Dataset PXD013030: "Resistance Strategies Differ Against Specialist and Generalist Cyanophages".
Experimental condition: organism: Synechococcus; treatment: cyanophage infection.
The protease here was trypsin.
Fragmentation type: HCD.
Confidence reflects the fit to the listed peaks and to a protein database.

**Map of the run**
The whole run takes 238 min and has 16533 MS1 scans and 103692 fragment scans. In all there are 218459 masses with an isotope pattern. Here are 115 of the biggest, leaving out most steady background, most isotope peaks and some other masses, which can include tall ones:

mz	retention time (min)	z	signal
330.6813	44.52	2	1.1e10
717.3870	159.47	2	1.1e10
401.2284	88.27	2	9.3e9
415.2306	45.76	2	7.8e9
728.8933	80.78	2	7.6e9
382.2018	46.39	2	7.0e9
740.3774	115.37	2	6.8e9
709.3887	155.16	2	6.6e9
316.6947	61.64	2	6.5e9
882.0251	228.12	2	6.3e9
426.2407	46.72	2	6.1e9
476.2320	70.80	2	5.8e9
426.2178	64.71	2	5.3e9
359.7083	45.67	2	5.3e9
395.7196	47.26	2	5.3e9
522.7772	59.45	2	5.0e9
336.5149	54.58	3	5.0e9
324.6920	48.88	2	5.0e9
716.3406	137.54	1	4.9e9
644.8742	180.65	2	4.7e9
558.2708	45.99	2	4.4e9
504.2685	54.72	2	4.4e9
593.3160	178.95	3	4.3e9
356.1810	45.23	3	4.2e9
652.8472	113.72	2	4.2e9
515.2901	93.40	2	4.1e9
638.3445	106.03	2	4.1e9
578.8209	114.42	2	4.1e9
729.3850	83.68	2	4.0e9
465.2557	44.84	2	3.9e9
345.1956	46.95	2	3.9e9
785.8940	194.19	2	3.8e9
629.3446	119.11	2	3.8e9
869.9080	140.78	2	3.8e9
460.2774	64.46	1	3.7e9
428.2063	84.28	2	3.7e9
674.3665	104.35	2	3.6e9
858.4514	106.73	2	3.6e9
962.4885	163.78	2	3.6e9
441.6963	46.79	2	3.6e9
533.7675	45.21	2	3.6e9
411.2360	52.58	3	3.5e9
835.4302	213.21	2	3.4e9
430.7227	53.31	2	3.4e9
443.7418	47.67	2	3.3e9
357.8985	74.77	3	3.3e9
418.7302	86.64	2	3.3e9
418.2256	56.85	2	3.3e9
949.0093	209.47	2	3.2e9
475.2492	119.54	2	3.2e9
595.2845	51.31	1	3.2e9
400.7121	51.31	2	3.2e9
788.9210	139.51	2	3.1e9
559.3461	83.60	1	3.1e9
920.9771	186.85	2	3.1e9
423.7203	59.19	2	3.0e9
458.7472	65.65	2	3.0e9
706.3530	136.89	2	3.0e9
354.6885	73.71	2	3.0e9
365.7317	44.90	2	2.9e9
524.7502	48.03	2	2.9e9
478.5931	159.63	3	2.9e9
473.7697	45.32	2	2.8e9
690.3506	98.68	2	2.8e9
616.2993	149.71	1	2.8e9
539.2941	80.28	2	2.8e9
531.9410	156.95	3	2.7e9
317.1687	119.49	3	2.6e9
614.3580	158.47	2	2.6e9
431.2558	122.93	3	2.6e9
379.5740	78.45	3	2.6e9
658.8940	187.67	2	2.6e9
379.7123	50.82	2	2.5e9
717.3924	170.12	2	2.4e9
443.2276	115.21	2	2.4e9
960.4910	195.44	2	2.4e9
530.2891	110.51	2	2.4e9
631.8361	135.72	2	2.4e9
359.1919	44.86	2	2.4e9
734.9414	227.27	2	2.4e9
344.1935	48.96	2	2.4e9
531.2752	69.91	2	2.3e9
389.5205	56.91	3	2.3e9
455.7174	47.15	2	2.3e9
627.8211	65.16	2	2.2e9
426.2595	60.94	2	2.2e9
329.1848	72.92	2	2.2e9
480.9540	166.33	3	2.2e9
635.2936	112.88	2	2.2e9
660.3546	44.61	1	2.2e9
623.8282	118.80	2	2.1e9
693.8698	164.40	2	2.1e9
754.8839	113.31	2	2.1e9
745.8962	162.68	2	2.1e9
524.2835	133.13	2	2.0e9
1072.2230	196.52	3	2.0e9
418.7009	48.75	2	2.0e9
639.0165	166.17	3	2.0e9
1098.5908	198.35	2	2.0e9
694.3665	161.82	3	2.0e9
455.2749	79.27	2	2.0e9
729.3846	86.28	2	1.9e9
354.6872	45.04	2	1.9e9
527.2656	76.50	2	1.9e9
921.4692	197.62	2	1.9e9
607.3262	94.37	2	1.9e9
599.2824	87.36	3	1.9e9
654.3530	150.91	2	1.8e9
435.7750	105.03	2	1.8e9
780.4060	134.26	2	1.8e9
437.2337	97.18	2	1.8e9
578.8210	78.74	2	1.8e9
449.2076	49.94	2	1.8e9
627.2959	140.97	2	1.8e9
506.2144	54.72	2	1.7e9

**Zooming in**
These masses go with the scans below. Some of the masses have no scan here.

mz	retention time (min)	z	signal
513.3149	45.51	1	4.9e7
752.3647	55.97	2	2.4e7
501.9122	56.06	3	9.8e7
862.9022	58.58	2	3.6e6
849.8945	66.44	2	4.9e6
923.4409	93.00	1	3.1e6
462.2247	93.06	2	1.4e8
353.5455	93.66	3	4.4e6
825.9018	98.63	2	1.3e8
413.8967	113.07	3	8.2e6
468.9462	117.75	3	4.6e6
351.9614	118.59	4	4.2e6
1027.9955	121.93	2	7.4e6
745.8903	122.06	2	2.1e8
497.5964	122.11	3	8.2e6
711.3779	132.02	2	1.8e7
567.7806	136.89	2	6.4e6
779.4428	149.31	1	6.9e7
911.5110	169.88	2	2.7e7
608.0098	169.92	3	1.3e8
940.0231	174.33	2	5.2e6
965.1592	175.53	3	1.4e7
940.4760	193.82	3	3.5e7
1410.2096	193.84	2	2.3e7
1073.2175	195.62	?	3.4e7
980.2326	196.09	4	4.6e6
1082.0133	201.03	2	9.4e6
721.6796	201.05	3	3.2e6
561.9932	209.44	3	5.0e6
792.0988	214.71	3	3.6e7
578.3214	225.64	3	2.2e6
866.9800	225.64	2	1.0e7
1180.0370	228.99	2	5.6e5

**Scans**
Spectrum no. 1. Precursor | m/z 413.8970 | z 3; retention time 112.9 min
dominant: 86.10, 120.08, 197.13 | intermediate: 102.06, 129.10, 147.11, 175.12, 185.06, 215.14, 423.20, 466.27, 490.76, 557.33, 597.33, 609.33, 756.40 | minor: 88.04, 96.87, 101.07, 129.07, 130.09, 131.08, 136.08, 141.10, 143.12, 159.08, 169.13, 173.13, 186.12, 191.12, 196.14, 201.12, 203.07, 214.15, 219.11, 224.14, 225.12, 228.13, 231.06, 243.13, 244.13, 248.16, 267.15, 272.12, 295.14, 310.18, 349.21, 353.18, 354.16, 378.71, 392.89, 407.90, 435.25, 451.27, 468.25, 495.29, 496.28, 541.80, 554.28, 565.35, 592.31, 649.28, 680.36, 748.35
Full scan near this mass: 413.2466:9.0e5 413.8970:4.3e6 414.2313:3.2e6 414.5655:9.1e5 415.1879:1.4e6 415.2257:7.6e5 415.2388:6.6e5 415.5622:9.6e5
Annotation: immonium L/I = 86.10, a1 = 101.07, immonium E = 102.06, immonium F = 120.08, y1-H2O = 129.10, y1-NH3 = 130.09, immonium Y = 136.08, y1 = 147.11, a2 = 214.15, int IE-CO = 215.14, b2-H2O = 224.14, b2-NH3 = 225.12, int IE = 243.13, y2 = 310.18, b3-H2O = 353.18, b3-NH3 = 354.16, y5++ = 378.71, precursor-H2O+++ = 407.90, y6++ = 435.25, b4-H2O = 466.27, y7-H2O++ = 490.76, y3 = 495.29, y4-NH3 = 592.31, y4 = 609.33, y5 = 756.40
Candidate: QIELFNK(+57.02)YK - fairly high

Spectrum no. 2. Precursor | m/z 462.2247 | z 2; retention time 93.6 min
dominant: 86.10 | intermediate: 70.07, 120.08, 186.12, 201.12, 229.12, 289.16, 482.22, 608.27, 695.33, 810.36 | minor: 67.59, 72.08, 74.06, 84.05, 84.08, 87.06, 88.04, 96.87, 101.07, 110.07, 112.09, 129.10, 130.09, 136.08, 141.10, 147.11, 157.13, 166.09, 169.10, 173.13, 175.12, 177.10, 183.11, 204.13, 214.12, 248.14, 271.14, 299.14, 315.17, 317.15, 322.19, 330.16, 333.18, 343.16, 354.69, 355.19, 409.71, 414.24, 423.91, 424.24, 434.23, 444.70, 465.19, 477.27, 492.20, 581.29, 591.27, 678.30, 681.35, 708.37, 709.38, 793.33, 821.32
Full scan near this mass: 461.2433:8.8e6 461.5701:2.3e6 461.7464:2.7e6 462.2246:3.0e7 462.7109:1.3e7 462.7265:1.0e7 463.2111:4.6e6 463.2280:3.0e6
Annotation: immonium V = 72.08, immonium L/I = 86.10, immonium N = 87.06, immonium D = 88.04, immonium R-NH3 = 112.09, immonium F = 120.08, y1 = 175.12, int NV-CO = 186.12, a2 = 201.12, int NV = 214.12, b2 = 229.12, a3 = 315.17, y2 = 322.19, b3 = 343.16, y3-NH3 = 465.19, y3 = 482.22, y4 = 581.29, y5-NH3 = 678.30, y5 = 695.33, y6-NH3 = 793.33, y6 = 810.36
Candidate: LDNVC(+57.02)FR - high

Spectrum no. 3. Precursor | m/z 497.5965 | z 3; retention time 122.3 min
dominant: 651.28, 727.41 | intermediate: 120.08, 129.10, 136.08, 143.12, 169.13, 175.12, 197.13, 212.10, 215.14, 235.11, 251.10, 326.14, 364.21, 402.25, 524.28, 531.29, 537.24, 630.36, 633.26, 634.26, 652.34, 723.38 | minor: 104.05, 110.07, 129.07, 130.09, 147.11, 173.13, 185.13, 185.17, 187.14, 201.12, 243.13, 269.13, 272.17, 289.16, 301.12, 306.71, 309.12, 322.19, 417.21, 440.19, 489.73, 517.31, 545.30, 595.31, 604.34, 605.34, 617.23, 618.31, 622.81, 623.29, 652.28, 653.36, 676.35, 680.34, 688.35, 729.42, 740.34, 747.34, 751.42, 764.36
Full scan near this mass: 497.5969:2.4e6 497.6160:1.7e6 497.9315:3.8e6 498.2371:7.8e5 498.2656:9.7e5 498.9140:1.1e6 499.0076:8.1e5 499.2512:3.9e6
Annotation: int PV-CO = 169.13, y1 = 175.12, int PV = 197.13, b2 = 212.10, int EL-CO = 215.14, int EL = 243.13, y2 = 289.16, b3-NH3 = 309.12, b3 = 326.14, y6++ = 364.21, y3 = 402.25, int NPNN = 440.19, y4 = 531.29, b5 = 537.24, a6 = 623.29, y5 = 630.36, b6-NH3 = 634.26, b6 = 651.28, y6 = 727.41, b7-NH3 = 747.34, b7 = 764.36
Candidate: NPNPNNLPVELNR - high

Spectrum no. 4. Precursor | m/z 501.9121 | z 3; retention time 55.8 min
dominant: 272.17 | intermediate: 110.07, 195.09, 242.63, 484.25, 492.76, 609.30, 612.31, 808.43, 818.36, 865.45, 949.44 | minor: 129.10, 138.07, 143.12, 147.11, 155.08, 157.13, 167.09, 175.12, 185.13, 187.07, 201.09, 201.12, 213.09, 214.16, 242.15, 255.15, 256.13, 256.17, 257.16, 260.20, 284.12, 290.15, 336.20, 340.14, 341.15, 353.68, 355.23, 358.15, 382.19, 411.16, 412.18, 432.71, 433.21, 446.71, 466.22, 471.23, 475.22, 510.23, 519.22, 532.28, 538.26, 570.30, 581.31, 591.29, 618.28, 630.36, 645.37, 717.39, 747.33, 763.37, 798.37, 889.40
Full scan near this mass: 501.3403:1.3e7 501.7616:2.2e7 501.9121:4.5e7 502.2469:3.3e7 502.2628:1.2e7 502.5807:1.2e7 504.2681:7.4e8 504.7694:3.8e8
Annotation: immonium H = 110.07, int PG = 155.08, y1 = 175.12, int DA = 187.07, int PD = 213.09, y4++ = 242.63, y2-NH3 = 255.15, y2 = 272.17, int DAP = 284.12, b3 = 336.20, int DAPG = 341.15, b7++ = 353.68, b8++ = 382.19, int HSDA = 411.16, int PGEGA = 412.18, b9++ = 446.71, b10-H2O++ = 466.22, b10++ = 475.22, y4 = 484.25, b5 = 538.26, a6 = 581.31, b6-H2O = 591.29, b6 = 609.30, y6 = 612.31, b8 = 763.37, y8 = 798.37, b10 = 949.44
Candidate: VVHSDAPGEGAPDPR - high
Likely interfering peptide: HGYLVGSNR [z=2] - b2 = 195.09, b3 = 358.15, y4 = 433.21, b4 = 471.23, y5 = 532.28, b5 = 570.30, y6 = 645.37, y7 = 808.43, y8 = 865.45

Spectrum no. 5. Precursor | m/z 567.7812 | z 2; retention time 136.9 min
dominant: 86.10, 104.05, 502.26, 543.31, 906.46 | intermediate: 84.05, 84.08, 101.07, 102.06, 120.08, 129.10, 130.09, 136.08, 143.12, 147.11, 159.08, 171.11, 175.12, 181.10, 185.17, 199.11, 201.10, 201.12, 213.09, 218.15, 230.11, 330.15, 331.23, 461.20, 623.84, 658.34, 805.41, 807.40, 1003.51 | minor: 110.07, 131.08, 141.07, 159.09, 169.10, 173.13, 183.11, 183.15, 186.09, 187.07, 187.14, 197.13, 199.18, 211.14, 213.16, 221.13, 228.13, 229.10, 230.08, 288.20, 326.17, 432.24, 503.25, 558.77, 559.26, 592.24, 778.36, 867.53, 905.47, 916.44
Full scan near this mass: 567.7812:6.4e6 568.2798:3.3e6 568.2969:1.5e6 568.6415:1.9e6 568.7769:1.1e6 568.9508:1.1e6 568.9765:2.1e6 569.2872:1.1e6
Annotation: immonium K-NH3 = 84.08, immonium L/I = 86.10, immonium M = 104.05, immonium F = 120.08, y1-H2O = 129.10, y1-NH3 = 130.09, y1 = 147.11, int PT-CO = 171.11, int PT-H2O = 181.10, int PT = 199.11, a2 = 201.10, y2-NH3 = 201.12, int DP = 213.09, y2 = 218.15, b2 = 229.10, int PDI = 326.17, b3 = 330.15, y3 = 331.23, int PTFD = 461.20, y9++ = 502.26, y5 = 543.31, precursor-H2O++ = 558.77, b5 = 592.24, y6 = 658.34, y7 = 805.41, y8 = 906.46, y9 = 1003.51
Candidate: MPTFDPDIAK - high

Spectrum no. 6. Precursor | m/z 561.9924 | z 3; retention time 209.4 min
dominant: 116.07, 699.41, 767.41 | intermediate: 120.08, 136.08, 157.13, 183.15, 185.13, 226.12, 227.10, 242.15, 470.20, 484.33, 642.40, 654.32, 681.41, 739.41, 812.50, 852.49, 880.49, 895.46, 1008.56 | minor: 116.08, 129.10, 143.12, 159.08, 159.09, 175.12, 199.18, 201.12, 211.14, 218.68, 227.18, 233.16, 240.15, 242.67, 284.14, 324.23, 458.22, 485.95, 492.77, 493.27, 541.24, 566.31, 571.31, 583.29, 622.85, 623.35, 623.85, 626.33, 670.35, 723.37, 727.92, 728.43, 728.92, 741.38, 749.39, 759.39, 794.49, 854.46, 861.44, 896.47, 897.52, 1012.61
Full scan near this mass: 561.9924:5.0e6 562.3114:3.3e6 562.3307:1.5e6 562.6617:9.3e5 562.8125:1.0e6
Annotation: a2 = 157.13, y1 = 175.12, b2 = 185.13, y4++ = 242.67, b5 = 458.22, y4 = 484.33, b6 = 571.31, y6 = 642.40, y7-H2O = 681.41, y7 = 699.41, b8-H2O = 741.38, b8 = 759.39, y8-H2O = 794.49, y8 = 812.50, b9-H2O = 854.46, y10 = 1012.61
Candidate: AIASDITSLIGGTPLVR - high

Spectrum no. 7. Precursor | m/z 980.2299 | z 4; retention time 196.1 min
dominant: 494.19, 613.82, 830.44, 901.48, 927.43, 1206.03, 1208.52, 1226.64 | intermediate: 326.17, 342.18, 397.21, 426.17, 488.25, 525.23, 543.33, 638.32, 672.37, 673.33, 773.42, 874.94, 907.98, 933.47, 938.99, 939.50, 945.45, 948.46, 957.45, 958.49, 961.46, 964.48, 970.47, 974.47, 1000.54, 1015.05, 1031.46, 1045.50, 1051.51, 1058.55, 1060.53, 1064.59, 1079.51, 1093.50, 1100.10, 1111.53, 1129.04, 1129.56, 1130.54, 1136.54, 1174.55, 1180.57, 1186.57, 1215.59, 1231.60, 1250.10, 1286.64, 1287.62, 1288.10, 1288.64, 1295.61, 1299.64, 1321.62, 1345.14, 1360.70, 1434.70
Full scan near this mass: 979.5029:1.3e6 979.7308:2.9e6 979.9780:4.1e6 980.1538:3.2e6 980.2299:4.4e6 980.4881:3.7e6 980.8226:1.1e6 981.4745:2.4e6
Annotation: int VPE = 326.17, b3 = 342.18, int PEVA = 397.21, y5 = 543.33, y12++ = 613.82, y6 = 672.37, y7 = 773.42, y8 = 830.44, y9 = 901.48, y10 = 1000.54, b19++ = 1051.51, b22++ = 1215.59, y12 = 1226.64, b24++ = 1345.14
Candidate: NLNPGGPVSDTNREDHLVWWAAC(+57.02)VPEVAGTEPASLR selected as M+3 - fairly high

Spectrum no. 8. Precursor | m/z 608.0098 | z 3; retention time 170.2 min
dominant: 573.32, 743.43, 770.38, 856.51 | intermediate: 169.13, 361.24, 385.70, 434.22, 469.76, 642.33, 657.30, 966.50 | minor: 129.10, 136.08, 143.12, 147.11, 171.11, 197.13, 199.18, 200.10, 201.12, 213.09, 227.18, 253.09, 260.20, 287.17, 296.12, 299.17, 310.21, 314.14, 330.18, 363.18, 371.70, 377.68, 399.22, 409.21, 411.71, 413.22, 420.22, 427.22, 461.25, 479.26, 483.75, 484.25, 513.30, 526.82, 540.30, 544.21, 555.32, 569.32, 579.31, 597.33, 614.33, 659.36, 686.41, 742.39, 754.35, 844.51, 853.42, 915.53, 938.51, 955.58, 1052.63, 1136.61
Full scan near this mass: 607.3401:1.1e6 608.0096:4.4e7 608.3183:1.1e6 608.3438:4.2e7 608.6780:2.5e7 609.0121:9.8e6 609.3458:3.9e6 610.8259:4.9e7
Annotation: y1-H2O = 129.10, immonium Y = 136.08, int LG-CO = 143.12, y1 = 147.11, int PV-CO = 169.13, int LG = 171.11, int PV = 197.13, a2 = 199.18, int PD = 213.09, b2 = 227.18, int DH = 253.09, y2 = 260.20, y5++ = 287.17, int PDT-H2O = 296.12, int PVL = 310.21, int PDT = 314.14, y3 = 361.24, b6++ = 385.70, int LPDT = 427.22, b7++ = 434.22, b4 = 479.26, b8++ = 483.75, y10++ = 526.82, b9++ = 540.30, int DHYQ = 544.21, y5-H2O = 555.32, y5 = 573.32, a5 = 614.33, b5 = 642.33, y6 = 686.41, a6 = 742.39, y7 = 743.43, b6 = 770.38, y8 = 856.51, a8 = 938.51, y9 = 955.58, b8 = 966.50, y10 = 1052.63, b10 = 1136.61
Candidate: ILDHYQPVLGLPDTLK - high

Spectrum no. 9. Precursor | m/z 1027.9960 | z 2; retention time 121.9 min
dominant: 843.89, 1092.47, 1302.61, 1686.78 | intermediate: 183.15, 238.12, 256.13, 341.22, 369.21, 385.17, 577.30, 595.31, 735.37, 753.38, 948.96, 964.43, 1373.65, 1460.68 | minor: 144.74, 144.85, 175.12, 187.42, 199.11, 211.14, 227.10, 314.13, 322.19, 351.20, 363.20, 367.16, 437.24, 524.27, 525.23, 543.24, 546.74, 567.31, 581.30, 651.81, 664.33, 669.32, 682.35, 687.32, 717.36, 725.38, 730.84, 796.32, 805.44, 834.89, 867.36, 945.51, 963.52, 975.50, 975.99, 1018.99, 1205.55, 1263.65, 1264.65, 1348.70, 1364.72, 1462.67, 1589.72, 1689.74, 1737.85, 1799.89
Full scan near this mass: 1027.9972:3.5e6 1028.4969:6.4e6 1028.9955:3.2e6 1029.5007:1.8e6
Annotation: y1 = 175.12, int PL-CO = 183.15, int TP = 199.11, int PL = 211.14, int PE = 227.10, b3-H2O = 238.12, b3 = 256.13, int PES = 314.13, a4 = 341.22, b4-H2O = 351.20, y3 = 363.20, b4 = 369.21, int PESA = 385.17, int PLPE = 437.24, int PLPES = 524.27, y10++ = 546.74, a6 = 567.31, b6-H2O = 577.30, b6 = 595.31, y12++ = 651.81, b7-H2O = 664.33, b7 = 682.35, y13++ = 687.32, a8 = 725.38, y14++ = 730.84, b8-H2O = 735.37, b8 = 753.38, y7 = 796.32, y16-H2O++ = 834.89, y16++ = 843.89, y8 = 867.36, b10-H2O = 945.51, y18++ = 948.96, b10 = 963.52, precursor-H2O++ = 1018.99, y10 = 1092.47, y11 = 1205.55, y12 = 1302.61, y13 = 1373.65, y14 = 1460.68, y15 = 1589.72, y16 = 1686.78
Candidate: GTPLPESAPLPQAGSC(+57.02)ETSR - high

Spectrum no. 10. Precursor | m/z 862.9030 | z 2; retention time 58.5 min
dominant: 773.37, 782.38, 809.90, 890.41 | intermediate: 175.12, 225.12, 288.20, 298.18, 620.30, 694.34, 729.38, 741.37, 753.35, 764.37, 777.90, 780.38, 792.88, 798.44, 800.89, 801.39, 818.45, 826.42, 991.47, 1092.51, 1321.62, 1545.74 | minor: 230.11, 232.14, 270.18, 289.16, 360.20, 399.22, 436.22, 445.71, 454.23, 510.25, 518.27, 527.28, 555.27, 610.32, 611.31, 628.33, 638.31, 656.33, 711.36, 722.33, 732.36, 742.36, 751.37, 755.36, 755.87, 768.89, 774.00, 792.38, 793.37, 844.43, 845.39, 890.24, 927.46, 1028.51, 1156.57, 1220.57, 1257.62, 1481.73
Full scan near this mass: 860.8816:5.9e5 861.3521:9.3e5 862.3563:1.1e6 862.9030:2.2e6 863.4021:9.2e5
Annotation: y1 = 175.12, int SAA = 230.11, y2 = 289.16, y3 = 360.20, y9++ = 445.71, y5 = 518.27, y7 = 722.33, y8 = 793.37, y9-CH4SO = 826.42, y9 = 890.41, y10-CH4SO = 927.46, y10 = 991.47, y11-CH4SO = 1028.51, y11 = 1092.51, y12-CH4SO = 1156.57, y12 = 1220.57, y13-CH4SO = 1257.62, y13 = 1321.62
Candidate: (+42.01)-M(+15.99)LTTQTTPAGM(+15.99)SAANR - high

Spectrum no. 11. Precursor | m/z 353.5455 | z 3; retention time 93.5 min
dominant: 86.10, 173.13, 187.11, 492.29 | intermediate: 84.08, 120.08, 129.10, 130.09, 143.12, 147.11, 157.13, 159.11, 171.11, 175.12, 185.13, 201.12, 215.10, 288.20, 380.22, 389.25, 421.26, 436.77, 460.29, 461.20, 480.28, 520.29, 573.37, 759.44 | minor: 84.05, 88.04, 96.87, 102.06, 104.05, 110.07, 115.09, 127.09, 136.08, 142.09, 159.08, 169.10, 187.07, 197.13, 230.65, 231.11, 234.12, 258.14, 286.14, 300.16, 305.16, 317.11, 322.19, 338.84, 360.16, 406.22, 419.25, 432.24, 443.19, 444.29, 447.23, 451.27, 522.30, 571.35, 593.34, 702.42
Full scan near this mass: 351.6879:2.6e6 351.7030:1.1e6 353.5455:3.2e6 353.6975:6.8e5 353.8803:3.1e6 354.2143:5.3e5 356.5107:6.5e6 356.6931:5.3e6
Annotation: immonium E-H2O = 84.05, immonium K-NH3 = 84.08, immonium L/I = 86.10, immonium E = 102.06, y1-H2O = 129.10, y1-NH3 = 130.09, int LG-CO = 143.12, y1 = 147.11, int LA-CO = 157.13, int GE-CO = 159.08, a2 = 159.11, b2-H2O = 169.10, int LG = 171.11, int SL-CO = 173.13, int LA = 185.13, int GE = 187.07, b2 = 187.11, int SL = 201.12, y5++ = 230.65, int SLG = 258.14, int LGE = 300.16, y8++ = 380.22, y4 = 389.25, y9++ = 436.77, y5 = 460.29, y10++ = 480.28, y6 = 573.37, y7 = 702.42, y8 = 759.44
Candidate: VSLGELAGGKK - high

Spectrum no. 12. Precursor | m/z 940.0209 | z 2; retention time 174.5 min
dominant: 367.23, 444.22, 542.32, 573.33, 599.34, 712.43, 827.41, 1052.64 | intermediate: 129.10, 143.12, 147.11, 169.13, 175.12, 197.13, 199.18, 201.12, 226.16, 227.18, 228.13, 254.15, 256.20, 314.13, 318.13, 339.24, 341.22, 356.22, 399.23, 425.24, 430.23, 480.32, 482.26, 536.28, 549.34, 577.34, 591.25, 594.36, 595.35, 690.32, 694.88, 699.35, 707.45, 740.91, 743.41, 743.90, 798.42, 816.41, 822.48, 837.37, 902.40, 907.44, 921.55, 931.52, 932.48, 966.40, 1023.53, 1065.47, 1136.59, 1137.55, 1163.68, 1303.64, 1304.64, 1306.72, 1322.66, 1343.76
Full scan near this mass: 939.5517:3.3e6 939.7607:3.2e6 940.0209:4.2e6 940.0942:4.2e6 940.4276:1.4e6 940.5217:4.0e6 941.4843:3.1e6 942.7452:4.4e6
Annotation: y1-H2O = 129.10, y1 = 147.11, a2 = 199.18, b2 = 227.18, int PDT = 314.13, int PVLG = 367.23, b3 = 399.23, int PVLGL = 480.32, b4 = 536.28, y5 = 573.33, b5 = 699.35, y13++ = 740.91, b6 = 827.41, b7-NH3 = 907.44, b8 = 1023.53, y10 = 1052.64, y11-NH3 = 1163.68, b11 = 1306.72, y12 = 1343.76
Candidate: ILD(+57.02)HYQPVLGLPDTLK - low; or (+57.02)-ILDHYQPVLGLPDTLK - very low

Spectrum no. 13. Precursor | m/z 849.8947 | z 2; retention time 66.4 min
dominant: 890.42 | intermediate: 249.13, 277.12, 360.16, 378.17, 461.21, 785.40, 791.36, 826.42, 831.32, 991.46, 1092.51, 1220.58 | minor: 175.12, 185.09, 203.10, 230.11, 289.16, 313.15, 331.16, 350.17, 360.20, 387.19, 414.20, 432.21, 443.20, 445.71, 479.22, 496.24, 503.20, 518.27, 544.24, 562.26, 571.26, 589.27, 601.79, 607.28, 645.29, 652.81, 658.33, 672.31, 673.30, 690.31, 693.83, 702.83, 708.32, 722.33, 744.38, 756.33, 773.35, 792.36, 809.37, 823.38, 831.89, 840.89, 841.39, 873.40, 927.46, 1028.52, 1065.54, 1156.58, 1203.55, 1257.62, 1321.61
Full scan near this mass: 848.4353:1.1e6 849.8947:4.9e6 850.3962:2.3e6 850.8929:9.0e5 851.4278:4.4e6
Relative to scan 10, the neutral mass is about 26.02 Da lighter. Recurring here: that scan's y5, y7, y9, y9++, y10, y11, y12 and y13.
Annotation: y1 = 175.12, int TT-H2O = 185.09, int TT = 203.10, int TQ = 230.11, a2 = 249.13, b2 = 277.12, y2 = 289.16, int TTQ-H2O = 313.15, int TTQ = 331.16, a3 = 350.17, b3-H2O = 360.16, y3 = 360.20, b3 = 378.17, int TTQT = 432.21, y9++ = 445.71, b4-H2O = 461.21, b4 = 479.22, y10++ = 496.24, y5 = 518.27, b5-H2O = 589.27, y12-H2O++ = 601.79, b5 = 607.28, y13-NH3++ = 652.81, y7-CH4SO = 658.33, b6-H2O = 690.31, y14-H2O++ = 702.83, b6 = 708.32, y7 = 722.33, b7-H2O = 791.36, b7-NH3 = 792.36, b7 = 809.37, y9-CH4SO = 826.42, precursor-H2O++ = 840.89, precursor-NH3++ = 841.39, y9-NH3 = 873.40, y9 = 890.42, y10-CH4SO = 927.46, y10 = 991.46, y11-CH4SO = 1028.52, y11 = 1092.51, y12-CH4SO = 1156.58, y12-NH3 = 1203.55, y12 = 1220.58, y13-CH4SO = 1257.62, y13 = 1321.61
Candidate: M(+31.99)LTTQTTPAGM(+15.99)SAANR - fairly high

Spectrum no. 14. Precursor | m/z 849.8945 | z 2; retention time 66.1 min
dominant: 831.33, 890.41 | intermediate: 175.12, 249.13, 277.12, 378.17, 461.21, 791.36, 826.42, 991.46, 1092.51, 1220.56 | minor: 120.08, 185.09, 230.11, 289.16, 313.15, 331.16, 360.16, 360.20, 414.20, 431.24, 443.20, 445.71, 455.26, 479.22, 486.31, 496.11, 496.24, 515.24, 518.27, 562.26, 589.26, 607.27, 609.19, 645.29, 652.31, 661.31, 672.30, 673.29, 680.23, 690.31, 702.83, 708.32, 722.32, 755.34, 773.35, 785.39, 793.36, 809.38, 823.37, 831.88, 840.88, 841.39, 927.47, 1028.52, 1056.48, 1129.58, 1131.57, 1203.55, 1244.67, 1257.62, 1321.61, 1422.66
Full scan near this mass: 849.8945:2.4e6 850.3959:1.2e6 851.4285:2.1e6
The same precursor as scan 13 and at about the same time. Recurring here: scan 13's y7, y9, y9++, y10, y10++, y11, y12 and y13.
Annotation: y1 = 175.12, int TQ = 230.11, a2 = 249.13, b2 = 277.12, y2 = 289.16, int TTQ-H2O = 313.15, int TTQ = 331.16, b3-H2O = 360.16, y3 = 360.20, b3 = 378.17, y4 = 431.24, y9++ = 445.71, b4-H2O = 461.21, b4 = 479.22, y10++ = 496.24, y5 = 518.27, b5-H2O = 589.26, b5 = 607.27, y13-H2O++ = 652.31, y13++ = 661.31, b6-H2O = 690.31, y14-H2O++ = 702.83, b6 = 708.32, y7 = 722.32, b7-H2O = 791.36, y8 = 793.36, b7 = 809.38, y9-CH4SO = 826.42, precursor-H2O++ = 840.88, y9 = 890.41, y10-CH4SO = 927.47, y10 = 991.46, y11-CH4SO = 1028.52, y11 = 1092.51, y12-NH3 = 1203.55, y12 = 1220.56, y13-CH4SO = 1257.62, y13 = 1321.61, y14 = 1422.66
Candidate: M(+31.99)LTTQTTPAGM(+15.99)SAANR - fairly high

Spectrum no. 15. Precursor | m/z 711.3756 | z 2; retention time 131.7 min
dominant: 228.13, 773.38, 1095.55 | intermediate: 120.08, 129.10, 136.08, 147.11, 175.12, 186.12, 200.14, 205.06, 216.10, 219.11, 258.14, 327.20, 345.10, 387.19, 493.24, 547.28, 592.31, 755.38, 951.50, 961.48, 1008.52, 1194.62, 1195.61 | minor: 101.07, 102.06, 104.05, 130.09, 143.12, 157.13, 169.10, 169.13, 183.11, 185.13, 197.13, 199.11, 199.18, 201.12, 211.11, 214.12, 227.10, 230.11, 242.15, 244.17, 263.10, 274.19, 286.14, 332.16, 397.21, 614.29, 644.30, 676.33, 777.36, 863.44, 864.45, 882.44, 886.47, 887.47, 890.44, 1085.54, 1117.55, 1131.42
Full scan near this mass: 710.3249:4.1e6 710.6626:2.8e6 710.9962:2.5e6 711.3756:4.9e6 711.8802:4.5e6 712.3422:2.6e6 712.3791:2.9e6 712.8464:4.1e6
Annotation: immonium M = 104.05, y1-H2O = 129.10, y1-NH3 = 130.09, immonium Y = 136.08, y1 = 147.11, int PV-CO = 169.13, int NV-CO = 186.12, int PV = 197.13, a2 = 200.14, b2-NH3 = 211.11, int NV = 214.12, b2 = 228.13, b3 = 327.20, b4-NH3 = 397.21, y5 = 493.24, y6 = 592.31, y7 = 755.38, y9 = 951.50, y10 = 1008.52, y11 = 1095.55, y12 = 1194.62
Candidate: INVSGPVYVGGMTK - high
Likely interfering peptide: EM(+15.99)HQGVMEDGLLPESGEVR [z=3] - y1 = 175.12, y2 = 274.19, y5 = 547.28, y6 = 676.33, y7 = 773.38, y8 = 886.47

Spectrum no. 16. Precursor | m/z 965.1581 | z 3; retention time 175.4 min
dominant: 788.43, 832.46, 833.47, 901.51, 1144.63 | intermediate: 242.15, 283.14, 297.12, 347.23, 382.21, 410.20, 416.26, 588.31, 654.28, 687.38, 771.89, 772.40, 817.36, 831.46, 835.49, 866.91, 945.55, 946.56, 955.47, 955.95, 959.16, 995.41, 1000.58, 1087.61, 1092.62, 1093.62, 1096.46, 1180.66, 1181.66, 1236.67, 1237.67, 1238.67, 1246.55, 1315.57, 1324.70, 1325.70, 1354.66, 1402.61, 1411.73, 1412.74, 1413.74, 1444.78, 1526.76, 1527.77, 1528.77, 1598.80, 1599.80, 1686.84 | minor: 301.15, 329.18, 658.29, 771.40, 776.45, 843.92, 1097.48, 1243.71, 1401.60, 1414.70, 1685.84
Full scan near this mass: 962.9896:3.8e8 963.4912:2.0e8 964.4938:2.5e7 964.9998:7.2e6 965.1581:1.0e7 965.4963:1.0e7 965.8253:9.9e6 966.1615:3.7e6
Annotation: none
Candidate: no confident match

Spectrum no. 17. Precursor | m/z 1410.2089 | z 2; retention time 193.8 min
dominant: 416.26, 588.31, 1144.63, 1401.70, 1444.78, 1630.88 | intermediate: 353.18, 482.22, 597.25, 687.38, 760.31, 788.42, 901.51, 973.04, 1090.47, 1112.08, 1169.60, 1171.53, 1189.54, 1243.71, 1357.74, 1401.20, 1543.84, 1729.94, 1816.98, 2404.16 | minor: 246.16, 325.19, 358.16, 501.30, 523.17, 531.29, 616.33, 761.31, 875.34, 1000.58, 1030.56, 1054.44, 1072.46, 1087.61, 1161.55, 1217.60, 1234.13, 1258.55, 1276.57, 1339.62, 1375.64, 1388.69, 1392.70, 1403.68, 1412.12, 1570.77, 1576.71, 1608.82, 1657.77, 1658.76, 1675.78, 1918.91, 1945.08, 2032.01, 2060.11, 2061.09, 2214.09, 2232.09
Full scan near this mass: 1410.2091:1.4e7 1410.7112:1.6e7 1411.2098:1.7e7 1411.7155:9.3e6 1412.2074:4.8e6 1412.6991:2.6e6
Annotation: y2 = 246.16, a3 = 325.19, b3 = 353.18, int IED = 358.16, y4 = 416.26, b4 = 482.22, int EDYD = 523.17, y5 = 531.29, y6 = 588.31, b5 = 597.25, y7 = 687.38, b6 = 760.31, y8 = 788.42, b7 = 875.34, y9 = 901.51, y20++ = 973.04, y10 = 1000.58, y21++ = 1030.56, b9-H2O = 1072.46, y11 = 1087.61, b9 = 1090.47, y22++ = 1112.08, y12 = 1144.63, y23++ = 1169.60, b10-H2O = 1171.53, b10 = 1189.54, y24++ = 1234.13, y13 = 1243.71, b11-H2O = 1258.55, b11 = 1276.57, y14 = 1357.74, b12 = 1375.64, precursor-H2O++ = 1401.20, precursor-NH3++ = 1401.70, y15 = 1444.78, y16 = 1543.84, b14 = 1576.71, y17 = 1630.88, b15-H2O = 1657.77, b15-NH3 = 1658.76, b15 = 1675.78, y18 = 1729.94, y19 = 1816.98, b18 = 1918.91, y20 = 1945.08, y21 = 2060.11, b21-H2O = 2214.09, b21 = 2232.09, b23 = 2404.16
Candidate: (-17.03)-QQIEDYDKSVSVSNVGSVLTVGDGIAR - high

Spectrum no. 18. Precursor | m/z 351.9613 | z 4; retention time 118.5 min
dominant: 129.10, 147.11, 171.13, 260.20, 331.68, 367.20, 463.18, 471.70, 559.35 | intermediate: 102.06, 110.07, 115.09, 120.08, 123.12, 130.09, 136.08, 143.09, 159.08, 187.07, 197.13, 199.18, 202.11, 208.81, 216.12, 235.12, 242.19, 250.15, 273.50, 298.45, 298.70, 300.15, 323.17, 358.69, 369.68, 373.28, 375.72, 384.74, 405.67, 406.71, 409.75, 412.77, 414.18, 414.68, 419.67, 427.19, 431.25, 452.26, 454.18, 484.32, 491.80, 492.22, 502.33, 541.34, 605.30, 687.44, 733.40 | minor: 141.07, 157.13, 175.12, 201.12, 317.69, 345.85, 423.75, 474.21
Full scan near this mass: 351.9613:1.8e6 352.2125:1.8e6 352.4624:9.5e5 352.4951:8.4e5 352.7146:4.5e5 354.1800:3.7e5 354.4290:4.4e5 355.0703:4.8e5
Annotation: immonium E = 102.06, immonium H = 110.07, y1-H2O = 129.10, y1-NH3 = 130.09, y1 = 147.11, b2 = 242.19, y2 = 260.20, int IGE = 300.15, b6-NH3++ = 323.17, b6++ = 331.68, b7-NH3++ = 358.69, b7++ = 367.20, y3 = 373.28, b8++ = 423.75, b9++ = 452.26, y4-H2O = 484.32, int PHGEA = 492.22, y5-H2O = 541.34, y5 = 559.35, int PHGEAI = 605.30, b7 = 733.40
Candidate: KLPHGEAIGELLK - high

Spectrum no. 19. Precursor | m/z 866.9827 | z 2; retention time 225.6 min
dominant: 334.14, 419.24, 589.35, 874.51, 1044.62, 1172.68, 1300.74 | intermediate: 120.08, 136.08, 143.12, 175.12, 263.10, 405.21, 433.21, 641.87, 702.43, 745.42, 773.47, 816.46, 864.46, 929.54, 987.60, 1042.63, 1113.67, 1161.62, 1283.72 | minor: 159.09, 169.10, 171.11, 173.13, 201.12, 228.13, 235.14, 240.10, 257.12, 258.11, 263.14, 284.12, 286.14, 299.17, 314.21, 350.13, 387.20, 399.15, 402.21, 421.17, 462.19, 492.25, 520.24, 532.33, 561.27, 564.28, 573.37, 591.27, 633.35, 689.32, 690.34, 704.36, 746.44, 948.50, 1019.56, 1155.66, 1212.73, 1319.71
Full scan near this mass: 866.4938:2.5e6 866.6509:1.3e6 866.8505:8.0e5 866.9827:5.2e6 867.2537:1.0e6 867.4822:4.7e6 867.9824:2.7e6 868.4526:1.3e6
Annotation: immonium F = 120.08, int AV-CO = 143.12, int AV = 171.11, y1 = 175.12, int VQ = 228.13, int QQ = 257.12, b2 = 263.10, int DAV = 286.14, int AVQ = 299.17, b3 = 334.14, y3-NH3 = 402.21, a4 = 405.21, y3 = 419.24, b4 = 433.21, y4 = 532.33, b5 = 561.27, y5 = 589.35, y12-H2O++ = 641.87, y6 = 702.43, y7 = 773.47, y8 = 874.51, y9 = 987.60, y10 = 1044.62, y11-NH3 = 1155.66, y11 = 1172.68, y12 = 1300.74
Candidate: FDAVQQGLTALGIPFR - fairly high

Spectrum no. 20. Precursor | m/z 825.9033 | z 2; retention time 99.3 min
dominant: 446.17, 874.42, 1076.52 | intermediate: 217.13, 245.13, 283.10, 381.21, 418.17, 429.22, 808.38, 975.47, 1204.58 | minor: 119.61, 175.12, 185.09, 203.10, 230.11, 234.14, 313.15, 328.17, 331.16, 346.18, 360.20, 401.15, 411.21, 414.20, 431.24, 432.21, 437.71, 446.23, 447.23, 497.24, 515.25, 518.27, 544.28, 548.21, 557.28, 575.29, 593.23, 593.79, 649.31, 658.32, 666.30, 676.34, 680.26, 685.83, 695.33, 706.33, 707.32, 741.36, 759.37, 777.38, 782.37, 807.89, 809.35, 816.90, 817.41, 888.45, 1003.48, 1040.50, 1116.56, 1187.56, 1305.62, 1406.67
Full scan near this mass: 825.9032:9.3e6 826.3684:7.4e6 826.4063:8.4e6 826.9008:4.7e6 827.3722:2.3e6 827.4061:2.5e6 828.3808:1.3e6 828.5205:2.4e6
Relative to scan 14, the neutral mass is about 47.98 Da lighter. Recurring here: that scan's y3, y4 and y5.
Annotation: int TT = 203.10, b2 = 245.13, int TTQ-H2O = 313.15, b3-H2O = 328.17, int TTQ = 331.16, b3 = 346.18, y3 = 360.20, b4-H2O = 429.22, y4 = 431.24, int TTQT = 432.21, y9++ = 437.71, b4 = 447.23, y5 = 518.27, b5-H2O = 557.28, b5 = 575.29, y12-H2O++ = 593.79, y6 = 649.31, b6-H2O = 658.32, b6 = 676.34, y7 = 706.33, b7-H2O = 759.37, b7 = 777.38, precursor-H2O++ = 816.90, y10 = 975.47, y11 = 1076.52, y12-NH3 = 1187.56, y12 = 1204.58, y13 = 1305.62, y14 = 1406.67
Candidate: MLTTQTTPAGMSAANR - high

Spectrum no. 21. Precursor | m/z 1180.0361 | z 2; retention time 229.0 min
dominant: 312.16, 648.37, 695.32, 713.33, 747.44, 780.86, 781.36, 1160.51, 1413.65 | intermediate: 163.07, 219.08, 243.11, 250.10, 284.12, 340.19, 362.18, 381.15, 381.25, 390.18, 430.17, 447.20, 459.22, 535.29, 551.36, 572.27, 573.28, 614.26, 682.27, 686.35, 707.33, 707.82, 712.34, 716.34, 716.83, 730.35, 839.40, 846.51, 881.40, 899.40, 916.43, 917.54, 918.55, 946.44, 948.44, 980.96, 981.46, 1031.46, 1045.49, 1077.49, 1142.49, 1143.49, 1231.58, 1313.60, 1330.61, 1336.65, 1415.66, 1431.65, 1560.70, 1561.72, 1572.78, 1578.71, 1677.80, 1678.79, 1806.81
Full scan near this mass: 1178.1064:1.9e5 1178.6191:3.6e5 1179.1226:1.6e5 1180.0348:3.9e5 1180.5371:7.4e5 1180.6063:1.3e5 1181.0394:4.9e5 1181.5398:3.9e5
Annotation: y2 = 163.07, int MS = 219.08, b3 = 243.11, y3 = 250.10, a4 = 362.18, y4 = 381.15, b4 = 390.18, b5-NH3 = 430.17, b5 = 447.20, b7-NH3 = 614.26, y7 = 682.27, b8-H2O = 712.34, b8-NH3 = 713.33, b8 = 730.35, b9-NH3 = 899.40, b9 = 916.43, b10 = 1031.46, b11-H2O = 1142.49, b11-NH3 = 1143.49, b11 = 1160.51, b13-NH3 = 1313.60, b13 = 1330.61, b14-H2O = 1413.65, b14 = 1431.65, b15-H2O = 1560.70, b15-NH3 = 1561.72, b15 = 1578.71, b16 = 1677.80, b16 isotope = 1678.79
Candidate: AGNFGPSVWDEGLTFVETAMSSG - high

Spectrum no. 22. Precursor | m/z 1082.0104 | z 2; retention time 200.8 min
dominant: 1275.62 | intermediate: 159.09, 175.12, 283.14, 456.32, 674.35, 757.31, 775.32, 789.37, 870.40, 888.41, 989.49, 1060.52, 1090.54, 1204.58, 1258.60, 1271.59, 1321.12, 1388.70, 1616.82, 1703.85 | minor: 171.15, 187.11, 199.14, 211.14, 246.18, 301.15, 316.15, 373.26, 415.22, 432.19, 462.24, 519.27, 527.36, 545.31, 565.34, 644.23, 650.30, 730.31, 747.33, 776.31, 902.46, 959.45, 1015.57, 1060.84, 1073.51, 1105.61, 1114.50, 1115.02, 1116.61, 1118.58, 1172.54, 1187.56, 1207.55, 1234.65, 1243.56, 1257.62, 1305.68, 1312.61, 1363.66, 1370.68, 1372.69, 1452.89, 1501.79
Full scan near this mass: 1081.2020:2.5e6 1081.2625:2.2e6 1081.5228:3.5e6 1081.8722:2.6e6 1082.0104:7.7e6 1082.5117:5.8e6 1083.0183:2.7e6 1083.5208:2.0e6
Annotation: immonium W = 159.09, int VV-CO = 171.15, y1 = 175.12, int VV = 199.14, int SDL = 316.15, y3 = 373.26, y5 = 545.31, b6-H2O = 644.23, y6 = 674.35, b7-H2O = 757.31, b7 = 775.32, y7 = 789.37, b8-H2O = 870.40, b8 = 888.41, y8 = 902.46, b9 = 959.45, y9 = 989.49, y10 = 1090.54, y11-NH3 = 1187.56, y11 = 1204.58, b12-H2O = 1243.56, y12-H2O = 1257.62, y12-NH3 = 1258.60, y12 = 1275.62, y13 = 1388.70, y14 = 1501.79, y15 = 1616.82, y16 = 1703.85
Candidate: GTDWSDLIANTSLDEGDVVR - fairly high

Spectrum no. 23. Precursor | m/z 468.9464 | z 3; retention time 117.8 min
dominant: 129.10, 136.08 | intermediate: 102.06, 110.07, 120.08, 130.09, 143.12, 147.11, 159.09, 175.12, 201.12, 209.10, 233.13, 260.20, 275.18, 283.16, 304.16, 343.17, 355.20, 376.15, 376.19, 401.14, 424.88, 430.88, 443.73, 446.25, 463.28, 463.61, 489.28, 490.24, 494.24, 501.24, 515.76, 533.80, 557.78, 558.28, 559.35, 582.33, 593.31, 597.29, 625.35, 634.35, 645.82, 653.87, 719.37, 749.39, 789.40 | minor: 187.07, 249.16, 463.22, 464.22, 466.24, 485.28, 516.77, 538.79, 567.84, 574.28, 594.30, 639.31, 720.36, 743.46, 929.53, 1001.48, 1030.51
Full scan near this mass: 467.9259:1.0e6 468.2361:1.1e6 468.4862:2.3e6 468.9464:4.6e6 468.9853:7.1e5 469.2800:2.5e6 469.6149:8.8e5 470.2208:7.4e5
The same neutral mass as scan 18, in a different charge state. Shared peaks include that scan's y1, y2 and y5.
Annotation: immonium E = 102.06, immonium H = 110.07, y1-H2O = 129.10, y1-NH3 = 130.09, y1 = 147.11, y2 = 260.20, b10++ = 516.77, y10++ = 533.80, y5 = 559.35, y11++ = 582.33, y7 = 743.46, y9 = 929.53
Candidate: KLPHGEAIGELLK - high
Likely interfering peptide: VAHGEVYLDHC(+57.02)ESLLK [z=4] - b5 = 494.24, b6 = 593.31, y6 = 749.39, y8 = 1001.48

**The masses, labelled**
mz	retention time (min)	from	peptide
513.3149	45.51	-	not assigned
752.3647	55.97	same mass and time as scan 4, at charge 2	VVHSDAPGEGAPDPR
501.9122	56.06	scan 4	VVHSDAPGEGAPDPR
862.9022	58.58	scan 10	(+42.01)-M(+15.99)LTTQTTPAGM(+15.99)SAANR
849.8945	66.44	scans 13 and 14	M(+31.99)LTTQTTPAGM(+15.99)SAANR
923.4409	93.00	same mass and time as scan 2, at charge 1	LDNVC(+57.02)FR
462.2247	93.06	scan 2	LDNVC(+57.02)FR
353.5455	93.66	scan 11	VSLGELAGGKK
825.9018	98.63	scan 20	MLTTQTTPAGMSAANR
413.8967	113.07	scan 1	QIELFNK(+57.02)YK
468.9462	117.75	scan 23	KLPHGEAIGELLK
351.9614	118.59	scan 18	KLPHGEAIGELLK
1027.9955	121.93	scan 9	GTPLPESAPLPQAGSC(+57.02)ETSR
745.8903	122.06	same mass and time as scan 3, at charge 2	NPNPNNLPVELNR
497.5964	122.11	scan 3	NPNPNNLPVELNR
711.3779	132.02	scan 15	INVSGPVYVGGMTK
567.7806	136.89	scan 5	MPTFDPDIAK
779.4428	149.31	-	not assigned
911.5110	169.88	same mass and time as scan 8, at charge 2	ILDHYQPVLGLPDTLK
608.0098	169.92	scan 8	ILDHYQPVLGLPDTLK
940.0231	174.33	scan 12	ILD(+57.02)HYQPVLGLPDTLK (only a guess)
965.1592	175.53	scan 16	not assigned
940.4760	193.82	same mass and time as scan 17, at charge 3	(-17.03)-QQIEDYDKSVSVSNVGSVLTVGDGIAR
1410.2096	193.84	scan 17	(-17.03)-QQIEDYDKSVSVSNVGSVLTVGDGIAR
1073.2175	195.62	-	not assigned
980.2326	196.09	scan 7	NLNPGGPVSDTNREDHLVWWAAC(+57.02)VPEVAGTEPASLR selected as M+3
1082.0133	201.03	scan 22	GTDWSDLIANTSLDEGDVVR
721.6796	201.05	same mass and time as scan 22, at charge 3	GTDWSDLIANTSLDEGDVVR
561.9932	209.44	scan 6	AIASDITSLIGGTPLVR
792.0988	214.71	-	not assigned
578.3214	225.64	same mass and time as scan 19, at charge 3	FDAVQQGLTALGIPFR
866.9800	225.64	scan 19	FDAVQQGLTALGIPFR
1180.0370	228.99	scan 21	AGNFGPSVWDEGLTFVETAMSSG